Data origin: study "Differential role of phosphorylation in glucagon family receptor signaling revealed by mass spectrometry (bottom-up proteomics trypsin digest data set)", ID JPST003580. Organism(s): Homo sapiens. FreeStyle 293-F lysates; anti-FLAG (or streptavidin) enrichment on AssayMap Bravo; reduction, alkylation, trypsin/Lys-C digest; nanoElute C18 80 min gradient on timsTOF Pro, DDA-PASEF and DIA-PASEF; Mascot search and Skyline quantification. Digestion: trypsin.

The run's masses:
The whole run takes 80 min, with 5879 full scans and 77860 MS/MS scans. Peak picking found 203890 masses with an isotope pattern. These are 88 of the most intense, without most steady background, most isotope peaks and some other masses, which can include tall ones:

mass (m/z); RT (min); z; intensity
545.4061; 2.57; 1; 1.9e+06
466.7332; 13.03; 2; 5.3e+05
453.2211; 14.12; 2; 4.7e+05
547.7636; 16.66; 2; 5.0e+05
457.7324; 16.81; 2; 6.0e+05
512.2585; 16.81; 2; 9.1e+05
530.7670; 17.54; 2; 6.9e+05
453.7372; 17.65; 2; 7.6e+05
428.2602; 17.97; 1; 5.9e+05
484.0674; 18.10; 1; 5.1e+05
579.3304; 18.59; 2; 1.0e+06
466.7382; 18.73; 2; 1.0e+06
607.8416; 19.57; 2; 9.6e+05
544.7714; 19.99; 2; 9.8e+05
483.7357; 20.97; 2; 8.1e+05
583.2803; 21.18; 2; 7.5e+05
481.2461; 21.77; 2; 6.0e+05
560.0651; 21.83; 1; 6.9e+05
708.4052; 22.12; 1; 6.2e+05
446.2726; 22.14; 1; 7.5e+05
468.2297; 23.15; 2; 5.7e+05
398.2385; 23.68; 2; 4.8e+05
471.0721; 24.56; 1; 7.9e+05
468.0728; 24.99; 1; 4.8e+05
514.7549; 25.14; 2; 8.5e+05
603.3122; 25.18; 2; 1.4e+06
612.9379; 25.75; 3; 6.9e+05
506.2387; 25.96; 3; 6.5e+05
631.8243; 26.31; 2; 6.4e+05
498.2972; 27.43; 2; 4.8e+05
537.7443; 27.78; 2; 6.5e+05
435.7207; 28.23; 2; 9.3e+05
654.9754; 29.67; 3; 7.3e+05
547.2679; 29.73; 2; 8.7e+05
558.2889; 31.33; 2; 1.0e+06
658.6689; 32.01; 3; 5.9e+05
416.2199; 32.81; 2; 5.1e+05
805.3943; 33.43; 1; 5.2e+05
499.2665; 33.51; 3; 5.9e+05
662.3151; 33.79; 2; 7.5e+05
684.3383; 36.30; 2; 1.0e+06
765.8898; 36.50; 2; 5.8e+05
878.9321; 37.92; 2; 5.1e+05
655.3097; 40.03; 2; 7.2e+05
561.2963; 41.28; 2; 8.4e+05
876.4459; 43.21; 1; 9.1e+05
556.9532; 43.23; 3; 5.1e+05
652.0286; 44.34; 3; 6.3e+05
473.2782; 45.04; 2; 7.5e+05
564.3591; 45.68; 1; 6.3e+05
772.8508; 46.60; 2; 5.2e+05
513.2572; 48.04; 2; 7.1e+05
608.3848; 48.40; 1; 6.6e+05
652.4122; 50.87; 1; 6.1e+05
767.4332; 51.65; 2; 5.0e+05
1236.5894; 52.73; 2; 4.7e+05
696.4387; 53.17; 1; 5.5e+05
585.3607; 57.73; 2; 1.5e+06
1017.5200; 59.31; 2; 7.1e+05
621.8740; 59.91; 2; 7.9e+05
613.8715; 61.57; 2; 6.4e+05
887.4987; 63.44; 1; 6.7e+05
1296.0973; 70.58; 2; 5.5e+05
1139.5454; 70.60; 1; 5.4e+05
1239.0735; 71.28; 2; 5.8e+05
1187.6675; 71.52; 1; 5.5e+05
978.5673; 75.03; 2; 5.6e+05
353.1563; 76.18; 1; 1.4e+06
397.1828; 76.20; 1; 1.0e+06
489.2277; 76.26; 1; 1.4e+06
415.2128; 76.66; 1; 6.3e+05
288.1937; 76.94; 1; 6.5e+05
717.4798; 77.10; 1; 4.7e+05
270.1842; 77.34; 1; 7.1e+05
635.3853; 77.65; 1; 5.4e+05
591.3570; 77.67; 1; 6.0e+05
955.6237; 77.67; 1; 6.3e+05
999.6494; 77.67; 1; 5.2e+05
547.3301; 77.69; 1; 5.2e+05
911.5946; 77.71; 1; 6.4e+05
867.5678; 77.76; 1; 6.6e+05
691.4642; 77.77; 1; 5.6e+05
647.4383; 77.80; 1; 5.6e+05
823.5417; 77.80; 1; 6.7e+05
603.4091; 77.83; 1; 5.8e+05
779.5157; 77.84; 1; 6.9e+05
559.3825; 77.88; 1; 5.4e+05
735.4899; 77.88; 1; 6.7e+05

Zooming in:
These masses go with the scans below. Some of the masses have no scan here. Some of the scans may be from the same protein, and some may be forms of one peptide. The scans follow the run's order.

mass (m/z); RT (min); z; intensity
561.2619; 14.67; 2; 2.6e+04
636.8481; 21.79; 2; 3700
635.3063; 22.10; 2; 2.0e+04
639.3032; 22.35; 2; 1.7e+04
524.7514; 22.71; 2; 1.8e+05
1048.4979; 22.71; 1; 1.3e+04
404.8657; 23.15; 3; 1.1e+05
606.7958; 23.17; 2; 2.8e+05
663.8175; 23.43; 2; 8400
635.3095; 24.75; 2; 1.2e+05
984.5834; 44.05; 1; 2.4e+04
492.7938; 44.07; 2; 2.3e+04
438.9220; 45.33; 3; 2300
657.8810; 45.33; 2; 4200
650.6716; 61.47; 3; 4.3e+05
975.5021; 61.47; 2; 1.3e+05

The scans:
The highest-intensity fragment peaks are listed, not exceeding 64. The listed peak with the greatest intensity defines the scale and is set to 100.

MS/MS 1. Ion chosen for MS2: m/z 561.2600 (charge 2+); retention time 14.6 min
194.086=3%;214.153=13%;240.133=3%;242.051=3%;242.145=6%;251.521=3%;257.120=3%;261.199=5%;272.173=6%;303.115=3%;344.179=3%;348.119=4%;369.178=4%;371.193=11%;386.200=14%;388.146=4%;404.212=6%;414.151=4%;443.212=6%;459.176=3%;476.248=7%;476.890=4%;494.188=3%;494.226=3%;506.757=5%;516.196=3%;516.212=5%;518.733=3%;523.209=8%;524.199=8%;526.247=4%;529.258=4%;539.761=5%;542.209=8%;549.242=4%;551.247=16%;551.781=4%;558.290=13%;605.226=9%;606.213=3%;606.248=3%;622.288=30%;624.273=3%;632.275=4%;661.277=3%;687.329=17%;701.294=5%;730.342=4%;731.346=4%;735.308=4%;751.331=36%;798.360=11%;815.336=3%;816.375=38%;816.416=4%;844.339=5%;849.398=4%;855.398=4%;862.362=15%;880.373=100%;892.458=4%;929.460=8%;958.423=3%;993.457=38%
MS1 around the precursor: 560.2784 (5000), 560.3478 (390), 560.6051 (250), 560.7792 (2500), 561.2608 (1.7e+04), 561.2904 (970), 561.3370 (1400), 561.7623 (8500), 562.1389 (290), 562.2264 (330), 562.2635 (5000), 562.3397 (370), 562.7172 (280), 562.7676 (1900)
Assigned peaks: nothing assigned
Plausible peptides: no confident match

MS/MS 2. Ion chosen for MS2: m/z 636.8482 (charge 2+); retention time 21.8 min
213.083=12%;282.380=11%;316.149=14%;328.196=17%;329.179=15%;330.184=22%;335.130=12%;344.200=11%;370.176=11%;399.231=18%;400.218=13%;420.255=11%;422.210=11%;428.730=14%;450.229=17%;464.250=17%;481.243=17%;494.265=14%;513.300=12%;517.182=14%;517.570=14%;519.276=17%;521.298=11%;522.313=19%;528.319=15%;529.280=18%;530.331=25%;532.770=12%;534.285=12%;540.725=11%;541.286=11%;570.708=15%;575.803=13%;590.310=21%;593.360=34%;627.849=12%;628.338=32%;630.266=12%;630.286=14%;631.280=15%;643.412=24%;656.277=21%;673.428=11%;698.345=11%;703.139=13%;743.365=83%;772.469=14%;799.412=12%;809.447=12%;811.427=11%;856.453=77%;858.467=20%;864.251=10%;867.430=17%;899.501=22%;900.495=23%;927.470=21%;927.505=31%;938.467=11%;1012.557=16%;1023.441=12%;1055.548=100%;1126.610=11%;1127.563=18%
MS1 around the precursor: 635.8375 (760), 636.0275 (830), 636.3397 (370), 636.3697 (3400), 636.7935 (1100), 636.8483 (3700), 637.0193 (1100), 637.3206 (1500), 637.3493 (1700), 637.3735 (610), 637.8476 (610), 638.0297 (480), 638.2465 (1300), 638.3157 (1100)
Assigned peaks: 530.331 y5 | 643.412 y6 +I | 630.286 b5 | 743.365 b6 +I | 856.453 b7 +L | 428.730 b7++ | 464.250 b8++ +A | 1055.548 b9 +Q | 328.196 y3-H2O | 329.179 y3-NH3 | 400.218 y4-NH3 | 513.300 y5-NH3 | 1126.610 y10-H2O | 519.276 b9-H2O++ | 344.200 a3 | 627.849 precursor-H2O++ | 628.338 precursor-NH3++
Plausible peptides: {"[+57.0215]-ASREEILAQAK": "60%", "ASRE[+57.0215]EILAQAK": "5%"}

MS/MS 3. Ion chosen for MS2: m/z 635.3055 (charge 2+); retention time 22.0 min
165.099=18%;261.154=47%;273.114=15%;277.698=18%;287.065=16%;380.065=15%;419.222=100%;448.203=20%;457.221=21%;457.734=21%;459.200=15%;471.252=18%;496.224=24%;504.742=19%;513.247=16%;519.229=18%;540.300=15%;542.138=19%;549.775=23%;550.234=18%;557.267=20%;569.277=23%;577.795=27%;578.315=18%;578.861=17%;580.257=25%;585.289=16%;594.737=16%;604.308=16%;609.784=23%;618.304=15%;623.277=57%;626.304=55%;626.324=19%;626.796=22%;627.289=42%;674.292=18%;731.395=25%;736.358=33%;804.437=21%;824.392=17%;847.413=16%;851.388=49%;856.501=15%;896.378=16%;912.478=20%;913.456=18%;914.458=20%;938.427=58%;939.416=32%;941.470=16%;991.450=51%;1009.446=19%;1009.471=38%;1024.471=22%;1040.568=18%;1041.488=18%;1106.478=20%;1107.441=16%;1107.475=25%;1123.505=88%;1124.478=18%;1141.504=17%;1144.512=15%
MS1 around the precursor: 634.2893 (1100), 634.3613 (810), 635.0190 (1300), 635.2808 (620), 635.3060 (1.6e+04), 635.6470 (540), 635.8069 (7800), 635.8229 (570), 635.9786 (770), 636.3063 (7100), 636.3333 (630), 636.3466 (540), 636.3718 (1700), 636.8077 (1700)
Assigned peaks: 261.154 y2 +NK | 419.222 y4 +SA | 1041.488 y9 | 577.795 y10++ +L | 623.277 b5 | 736.358 b6 +I | 851.388 b7 +D | 938.427 b8 +S | 1009.471 b9 +A | 1123.505 b10 +N | 824.392 y7-NH3 | 1024.471 y9-NH3 | 569.277 y10-NH3++ | 991.450 b9-H2O | 496.224 b9-H2O++ | 1106.478 b10-NH3 | 626.304 precursor-H2O++ | 626.796 precursor-NH3++ | 1107.475 b10-NH3 iso1
Plausible peptides: {"DLEAH[+57.0215]IDSANK": "40%", "DLE[+57.0215]AHIDSANK": "15%"}

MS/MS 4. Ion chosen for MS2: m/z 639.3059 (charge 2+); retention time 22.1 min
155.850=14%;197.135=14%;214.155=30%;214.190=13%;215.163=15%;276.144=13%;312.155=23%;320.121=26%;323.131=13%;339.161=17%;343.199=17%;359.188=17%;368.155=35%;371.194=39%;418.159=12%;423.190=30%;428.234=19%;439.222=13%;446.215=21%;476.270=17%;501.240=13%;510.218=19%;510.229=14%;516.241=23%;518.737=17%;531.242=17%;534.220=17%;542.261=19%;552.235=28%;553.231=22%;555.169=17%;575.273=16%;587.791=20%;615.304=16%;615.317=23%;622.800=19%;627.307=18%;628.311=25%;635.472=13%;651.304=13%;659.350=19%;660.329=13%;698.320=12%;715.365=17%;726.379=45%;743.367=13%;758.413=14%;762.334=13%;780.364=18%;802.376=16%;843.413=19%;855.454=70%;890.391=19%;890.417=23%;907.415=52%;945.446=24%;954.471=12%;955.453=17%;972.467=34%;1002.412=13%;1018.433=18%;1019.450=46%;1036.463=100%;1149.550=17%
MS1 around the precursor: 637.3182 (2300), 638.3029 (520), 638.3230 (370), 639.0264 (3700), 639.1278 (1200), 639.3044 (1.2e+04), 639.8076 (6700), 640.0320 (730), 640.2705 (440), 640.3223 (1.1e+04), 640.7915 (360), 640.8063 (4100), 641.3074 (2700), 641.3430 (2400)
Assigned peaks: 423.190 y3 +EM[+15.9949]K | 552.235 y4 +E | 651.304 y5 +V | 907.415 y7 +QQ | 1036.463 y8 +E | 518.737 y8++ | 1149.550 y9 +L | 575.273 y9++ | 371.194 b3 +[+57.0215]-ALE | 627.307 b5 +QQ | 726.379 b6 +V | 534.220 y4-H2O | 715.365 y6-CH4SO | 762.334 y6-NH3 | 890.391 y7-NH3 | 972.467 y8-CH4SO | 1019.450 y8-NH3 | 510.218 y8-NH3++ | 214.155 a2 | 343.199 a3
Plausible peptides: {"[+57.0215]-ALEQQVEEM[+15.9949]K": "90%"}

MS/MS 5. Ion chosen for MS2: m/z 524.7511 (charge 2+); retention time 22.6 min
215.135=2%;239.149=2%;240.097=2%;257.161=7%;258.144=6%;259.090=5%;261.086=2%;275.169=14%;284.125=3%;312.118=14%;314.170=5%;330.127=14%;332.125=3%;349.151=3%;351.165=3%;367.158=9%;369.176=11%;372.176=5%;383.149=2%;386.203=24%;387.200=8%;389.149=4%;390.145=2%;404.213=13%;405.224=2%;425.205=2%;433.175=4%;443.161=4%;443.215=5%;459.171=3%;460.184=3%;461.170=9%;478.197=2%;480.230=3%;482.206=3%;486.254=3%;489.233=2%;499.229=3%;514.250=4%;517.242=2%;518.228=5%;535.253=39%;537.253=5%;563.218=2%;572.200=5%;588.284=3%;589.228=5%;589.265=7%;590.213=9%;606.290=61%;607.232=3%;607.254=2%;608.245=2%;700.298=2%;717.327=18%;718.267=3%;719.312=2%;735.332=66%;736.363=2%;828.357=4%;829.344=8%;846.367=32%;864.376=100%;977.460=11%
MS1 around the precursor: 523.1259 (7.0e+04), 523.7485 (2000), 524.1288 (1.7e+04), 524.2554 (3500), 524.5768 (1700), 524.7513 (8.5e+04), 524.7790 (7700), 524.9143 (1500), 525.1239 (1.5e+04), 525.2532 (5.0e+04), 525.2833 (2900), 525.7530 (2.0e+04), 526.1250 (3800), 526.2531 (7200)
Assigned peaks: 275.169 y2 +QK | 404.213 y3 +E | 535.253 y4 +M | 606.290 y5 +A | 735.332 y6 +E | 864.376 y7 +E | 977.460 y8 +L | 489.233 y8++ | 314.170 b3 +ALE | 443.215 b4 +E | 514.250 b5 +A | 257.161 y2-H2O | 258.144 y2-NH3 | 386.203 y3-H2O | 517.242 y4-H2O | 518.228 y4-NH3 | 588.284 y5-H2O | 589.265 y5-NH3 | 717.327 y6-H2O | 846.367 y7-H2O | 480.230 y8-H2O++ | 425.205 b4-H2O | 486.254 a5 | 259.090 int EE | 312.118 int EEA-H2O | 330.127 int EEA | 332.125 int EAM | 372.176 int LEE | 389.149 int MEQ | 460.184 int AMEQ | 461.170 int EEAM
Plausible peptides: {"ALEEAMEQK": "99%"}

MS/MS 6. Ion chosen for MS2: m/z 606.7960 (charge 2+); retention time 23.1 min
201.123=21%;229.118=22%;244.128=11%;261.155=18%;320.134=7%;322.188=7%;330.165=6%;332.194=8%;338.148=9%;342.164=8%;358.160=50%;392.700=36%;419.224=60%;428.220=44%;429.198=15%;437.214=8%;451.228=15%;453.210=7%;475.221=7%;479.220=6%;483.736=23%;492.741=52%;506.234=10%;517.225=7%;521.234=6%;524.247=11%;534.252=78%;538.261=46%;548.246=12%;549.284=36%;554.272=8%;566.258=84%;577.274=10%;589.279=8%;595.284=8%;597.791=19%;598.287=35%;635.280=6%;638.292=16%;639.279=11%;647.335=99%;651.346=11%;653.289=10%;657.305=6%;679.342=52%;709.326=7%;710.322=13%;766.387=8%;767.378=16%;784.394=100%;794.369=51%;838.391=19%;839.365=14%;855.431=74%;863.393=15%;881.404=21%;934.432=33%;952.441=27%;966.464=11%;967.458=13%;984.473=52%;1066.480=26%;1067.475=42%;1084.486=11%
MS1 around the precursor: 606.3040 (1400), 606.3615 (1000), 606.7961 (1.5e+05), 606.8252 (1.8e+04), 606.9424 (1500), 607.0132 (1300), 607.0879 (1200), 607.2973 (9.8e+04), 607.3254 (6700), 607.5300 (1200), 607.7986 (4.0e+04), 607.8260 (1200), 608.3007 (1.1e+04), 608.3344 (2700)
Assigned peaks: 261.155 y2 +NK | 332.194 y3 +A | 419.224 y4 +S | 534.252 y5 +D | 647.335 y6 +I | 784.394 y7 +H | 392.700 y7++ | 855.431 y8 +A | 428.220 y8++ | 984.473 y9 +E | 492.741 y9++ | 549.284 y10++ +L | 229.118 b2 +DL | 358.160 b3 +E | 429.198 b4 +A | 566.258 b5 +H | 679.342 b6 +I | 794.369 b7 +D | 881.404 b8 +S | 952.441 b9 +A | 1066.480 b10 +N | 244.128 y2-NH3 | 517.225 y5-NH3 | 766.387 y7-H2O | 966.464 y9-H2O | 483.736 y9-H2O++ | 548.246 b5-H2O | 863.393 b8-H2O | 934.432 b9-H2O | 201.123 a2 | 330.165 a3 | 538.261 a5 | 651.346 a6 | 597.791 precursor-H2O++ | 598.287 precursor-NH3++ | 320.134 int EAH-H2O | 322.188 int AHI | 338.148 int EAH | 437.214 int AHID | 451.228 int LEAH | 453.210 int HIDS
Plausible peptides: {"DLEAHIDSANK": "99%"}

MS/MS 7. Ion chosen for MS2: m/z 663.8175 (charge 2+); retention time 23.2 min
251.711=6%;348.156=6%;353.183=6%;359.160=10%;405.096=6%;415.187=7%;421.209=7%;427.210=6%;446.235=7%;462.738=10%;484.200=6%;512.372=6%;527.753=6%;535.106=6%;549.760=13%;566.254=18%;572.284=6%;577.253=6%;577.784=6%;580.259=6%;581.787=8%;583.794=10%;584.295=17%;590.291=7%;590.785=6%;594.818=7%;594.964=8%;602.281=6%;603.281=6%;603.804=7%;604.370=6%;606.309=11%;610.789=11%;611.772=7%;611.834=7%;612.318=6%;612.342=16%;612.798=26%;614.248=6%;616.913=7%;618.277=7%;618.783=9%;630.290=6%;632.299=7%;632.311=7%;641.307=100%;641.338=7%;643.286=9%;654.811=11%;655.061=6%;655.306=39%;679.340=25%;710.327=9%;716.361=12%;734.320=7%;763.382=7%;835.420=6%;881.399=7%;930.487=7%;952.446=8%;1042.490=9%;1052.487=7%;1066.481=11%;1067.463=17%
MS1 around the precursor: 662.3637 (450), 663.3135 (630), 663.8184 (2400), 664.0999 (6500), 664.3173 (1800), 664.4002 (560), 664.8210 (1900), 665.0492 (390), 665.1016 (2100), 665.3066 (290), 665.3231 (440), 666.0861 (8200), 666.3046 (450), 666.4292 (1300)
Relative to scan 6, the neutral mass is about 114.04 Da heavier. Shared peaks include scan 6's b5, b6, b8, b9 and b10. Shifted by that mass, divided by the ion's charge: scan 6's y3 to 446.235 (y4 here), y9++ to 549.760 (y10++ here), y10++ to 606.309 (y11++ here).
Assigned peaks: 446.235 y4 | 549.760 y10++ | 606.309 y11++ +L | 566.254 b5 | 679.340 b6 +I | 881.399 b8 +DS | 952.446 b9 +A | 1066.481 b10 +N | 630.290 y6-H2O | 654.811 precursor-H2O++ | 655.306 precursor-NH3++
Plausible peptides: {"DLEAHIDSANKN": "99%"}

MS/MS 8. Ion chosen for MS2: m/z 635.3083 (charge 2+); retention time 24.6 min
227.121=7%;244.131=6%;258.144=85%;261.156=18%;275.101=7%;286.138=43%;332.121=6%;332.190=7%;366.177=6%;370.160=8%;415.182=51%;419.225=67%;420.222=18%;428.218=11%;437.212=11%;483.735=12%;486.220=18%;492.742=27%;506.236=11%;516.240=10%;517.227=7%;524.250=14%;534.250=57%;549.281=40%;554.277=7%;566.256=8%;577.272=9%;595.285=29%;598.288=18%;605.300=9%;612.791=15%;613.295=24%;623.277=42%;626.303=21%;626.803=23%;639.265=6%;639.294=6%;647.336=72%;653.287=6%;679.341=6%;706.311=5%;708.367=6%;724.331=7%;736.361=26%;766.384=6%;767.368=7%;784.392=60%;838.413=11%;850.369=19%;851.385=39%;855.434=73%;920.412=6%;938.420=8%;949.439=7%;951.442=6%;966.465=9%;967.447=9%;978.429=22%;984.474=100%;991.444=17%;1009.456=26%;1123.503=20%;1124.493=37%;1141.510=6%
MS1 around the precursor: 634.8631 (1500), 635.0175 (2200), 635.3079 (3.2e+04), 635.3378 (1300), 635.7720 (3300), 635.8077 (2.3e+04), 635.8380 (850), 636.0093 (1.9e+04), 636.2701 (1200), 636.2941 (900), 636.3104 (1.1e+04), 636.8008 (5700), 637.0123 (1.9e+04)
Against scan 6, this peptide measures about 57.02 Da heavier. Recurring here: scan 6's y5, y6, y7, y8, y8++, y9, y9++ and y10++. Moved by the same mass: that scan's b2 to 286.138, b3 to 415.182, b4 to 486.220, b5 to 623.277, b6 to 736.361.
Assigned peaks: 261.156 y2 +NK | 332.190 y3 +A | 419.225 y4 +S | 534.250 y5 +D | 647.336 y6 +I | 784.392 y7 +H | 855.434 y8 +A | 428.218 y8++ | 984.474 y9 +E | 492.742 y9++ | 549.281 y10++ +L | 286.138 b2 +[+57.0215]-DL | 415.182 b3 +E | 486.220 b4 +A | 623.277 b5 +H | 736.361 b6 +I | 851.385 b7 +D | 938.420 b8 +S | 1009.456 b9 +A | 1123.503 b10 +N | 244.131 y2-NH3 | 516.240 y5-H2O | 517.227 y5-NH3 | 766.384 y7-H2O | 767.368 y7-NH3 | 838.413 y8-NH3 | 966.465 y9-H2O | 967.447 y9-NH3 | 483.735 y9-H2O++ | 920.412 b8-H2O | 991.444 b9-H2O | 258.144 a2 | 595.285 a5 | 708.367 a6 | 626.303 precursor-H2O++ | 366.177 int HID | 437.212 int AHID | 626.803 precursor-H2O++ iso1
Plausible peptides: {"[+57.0215]-DLEAHIDSANK": "90%"}

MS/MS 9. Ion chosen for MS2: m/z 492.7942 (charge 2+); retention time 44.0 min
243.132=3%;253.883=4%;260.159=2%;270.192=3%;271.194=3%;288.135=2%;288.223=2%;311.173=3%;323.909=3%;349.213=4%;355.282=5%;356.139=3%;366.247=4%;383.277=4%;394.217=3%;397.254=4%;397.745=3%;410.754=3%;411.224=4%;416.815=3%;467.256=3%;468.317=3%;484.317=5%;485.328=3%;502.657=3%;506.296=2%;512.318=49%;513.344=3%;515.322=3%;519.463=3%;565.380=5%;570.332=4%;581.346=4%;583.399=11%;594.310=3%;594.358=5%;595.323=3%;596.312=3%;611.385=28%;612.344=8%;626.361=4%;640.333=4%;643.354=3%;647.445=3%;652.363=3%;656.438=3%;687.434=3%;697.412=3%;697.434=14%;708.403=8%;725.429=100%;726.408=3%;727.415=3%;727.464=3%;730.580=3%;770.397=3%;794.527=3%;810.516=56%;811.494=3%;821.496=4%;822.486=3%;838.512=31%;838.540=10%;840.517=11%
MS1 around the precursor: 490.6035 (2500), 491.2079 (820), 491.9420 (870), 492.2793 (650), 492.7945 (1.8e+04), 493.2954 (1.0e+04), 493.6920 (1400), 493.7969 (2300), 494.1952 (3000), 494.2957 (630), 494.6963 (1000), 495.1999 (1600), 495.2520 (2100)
Assigned peaks: 260.159 y2 +LQ | 270.192 b2 +LR | 383.277 b3 +L | 512.318 b4 +E | 611.385 b5 +V | 725.429 b6 +N | 838.512 b7 +L | 243.132 y2-NH3 | 366.247 b3-NH3 | 594.358 b5-NH3 | 708.403 b6-NH3 | 410.754 b7-H2O++ | 355.282 a3 | 697.434 a6 | 810.516 a7
Plausible peptides: {"LRLEVNLQ": "99%"}

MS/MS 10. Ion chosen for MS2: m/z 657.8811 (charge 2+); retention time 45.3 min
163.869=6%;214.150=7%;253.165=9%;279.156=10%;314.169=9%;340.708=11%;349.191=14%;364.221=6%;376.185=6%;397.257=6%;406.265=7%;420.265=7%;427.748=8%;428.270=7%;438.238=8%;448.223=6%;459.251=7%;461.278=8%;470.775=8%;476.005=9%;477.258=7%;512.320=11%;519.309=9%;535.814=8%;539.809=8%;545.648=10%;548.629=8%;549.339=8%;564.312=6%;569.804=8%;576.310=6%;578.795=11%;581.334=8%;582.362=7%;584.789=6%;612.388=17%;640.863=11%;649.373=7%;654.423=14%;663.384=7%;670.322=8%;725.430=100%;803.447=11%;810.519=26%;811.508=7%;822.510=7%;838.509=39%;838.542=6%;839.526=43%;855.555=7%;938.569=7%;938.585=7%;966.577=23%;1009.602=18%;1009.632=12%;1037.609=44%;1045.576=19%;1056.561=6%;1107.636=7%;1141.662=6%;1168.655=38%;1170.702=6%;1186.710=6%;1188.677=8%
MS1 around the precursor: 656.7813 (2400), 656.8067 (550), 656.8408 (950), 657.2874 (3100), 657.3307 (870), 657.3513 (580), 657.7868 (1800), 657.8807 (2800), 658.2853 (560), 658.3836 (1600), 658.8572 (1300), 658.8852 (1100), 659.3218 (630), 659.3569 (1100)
Compared with scan 9, this peptide measures about 330.17 Da heavier. The peaks in common include scan 9's b4, b6 and b7.
Assigned peaks: 349.191 y3 +AMK | 803.447 y7 | 1045.576 y9 +LE | 512.320 b4 | 725.430 b6 +VN | 838.509 b7 +L | 966.577 b8 +Q | 1037.609 b9 +A | 519.309 b9++ | 1168.655 b10 +M | 253.165 b2-NH3 | 576.310 b10-NH3++ | 810.519 a7 | 938.585 a8 | 649.373 precursor-NH3++
Plausible peptides: {"LRLEVNLQAMK": "99%"}

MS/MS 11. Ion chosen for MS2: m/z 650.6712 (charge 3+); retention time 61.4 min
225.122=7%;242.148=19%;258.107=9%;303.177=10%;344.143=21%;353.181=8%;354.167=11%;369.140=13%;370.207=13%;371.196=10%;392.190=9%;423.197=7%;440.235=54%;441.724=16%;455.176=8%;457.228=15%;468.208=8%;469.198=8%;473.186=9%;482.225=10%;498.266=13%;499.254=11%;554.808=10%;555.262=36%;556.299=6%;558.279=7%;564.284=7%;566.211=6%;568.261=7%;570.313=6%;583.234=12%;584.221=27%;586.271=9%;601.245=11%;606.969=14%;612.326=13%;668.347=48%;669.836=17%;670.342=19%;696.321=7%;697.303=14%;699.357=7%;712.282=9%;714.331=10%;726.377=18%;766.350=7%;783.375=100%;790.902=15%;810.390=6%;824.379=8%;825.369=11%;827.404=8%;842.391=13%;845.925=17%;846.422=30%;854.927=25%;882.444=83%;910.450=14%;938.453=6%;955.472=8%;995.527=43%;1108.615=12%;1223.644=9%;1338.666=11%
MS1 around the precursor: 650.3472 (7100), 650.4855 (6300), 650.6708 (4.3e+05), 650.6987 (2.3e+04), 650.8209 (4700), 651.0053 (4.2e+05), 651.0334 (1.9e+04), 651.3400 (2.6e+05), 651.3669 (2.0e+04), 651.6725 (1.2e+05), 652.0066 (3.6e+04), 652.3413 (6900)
Assigned peaks: 303.177 y2 +QR | 440.235 y3 +H | 555.262 y4 +D | 668.347 y5 +L | 783.375 y6 +D | 392.190 y6++ | 882.444 y7 +V | 441.724 y7++ | 995.527 y8 +L | 498.266 y8++ | 1108.615 y9 +L | 554.808 y9++ | 1223.644 y10 +D | 1338.666 y11 +D | 669.836 y11++ | 726.377 y12++ +L | 790.902 y13++ +E | 854.927 y14++ +Q | 242.148 b2 +LQ | 370.207 b3 +Q | 499.254 b4 +E | 842.391 b7 +LDD | 955.472 b8 +L | 766.350 y6-NH3 | 845.925 y14-H2O++ | 846.422 y14-NH3++ | 910.450 y15-NH3++ | 225.122 b2-NH3 | 353.181 b3-NH3 | 482.225 b4-NH3 | 824.379 b7-H2O | 825.369 b7-NH3 | 938.453 b8-NH3 | 258.107 int QE | 344.143 int LDD | 457.228 int LDDL | 473.186 int ELDD | 670.342 y11++ iso1
Plausible peptides: {"LQQELDDLLVDLDHQR": "99%"}

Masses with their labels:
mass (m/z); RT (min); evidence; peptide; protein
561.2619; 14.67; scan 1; no label; -
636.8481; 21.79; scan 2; [+57.0215]-ASREEILAQAK (uncertain); MYH9, if the peptide is right
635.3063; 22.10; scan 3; DLEAH[+57.0215]IDSANK (only a guess); MYH9, if the peptide is right
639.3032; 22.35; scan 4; [+57.0215]-ALEQQVEEM[+15.9949]K; MYH9
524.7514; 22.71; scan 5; ALEEAMEQK; MYH9
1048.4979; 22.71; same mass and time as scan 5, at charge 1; ALEEAMEQK; MYH9
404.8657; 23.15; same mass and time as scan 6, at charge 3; DLEAHIDSANK; MYH9
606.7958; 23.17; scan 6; DLEAHIDSANK; MYH9
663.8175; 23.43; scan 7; DLEAHIDSANKN; MYH9
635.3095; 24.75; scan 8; [+57.0215]-DLEAHIDSANK; MYH9
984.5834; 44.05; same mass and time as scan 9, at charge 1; LRLEVNLQ; MYH9
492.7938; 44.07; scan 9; LRLEVNLQ; MYH9
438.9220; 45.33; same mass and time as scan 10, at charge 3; LRLEVNLQAMK; MYH9
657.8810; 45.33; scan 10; LRLEVNLQAMK; MYH9
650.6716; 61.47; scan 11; LQQELDDLLVDLDHQR; MYH9
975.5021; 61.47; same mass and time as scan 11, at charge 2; LQQELDDLLVDLDHQR; MYH9

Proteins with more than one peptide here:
- Scans 4, 5, 6, 7, 8, 9, 10 and 11: 7 peptides of Myosin-9 (MYH9, P35579). These scans cover residues 1418-1433, 1484-1492, 1529-1538, 1556-1566 and 1621-1632 of its 1960 residues. Scans 2 and 3 may belong here too.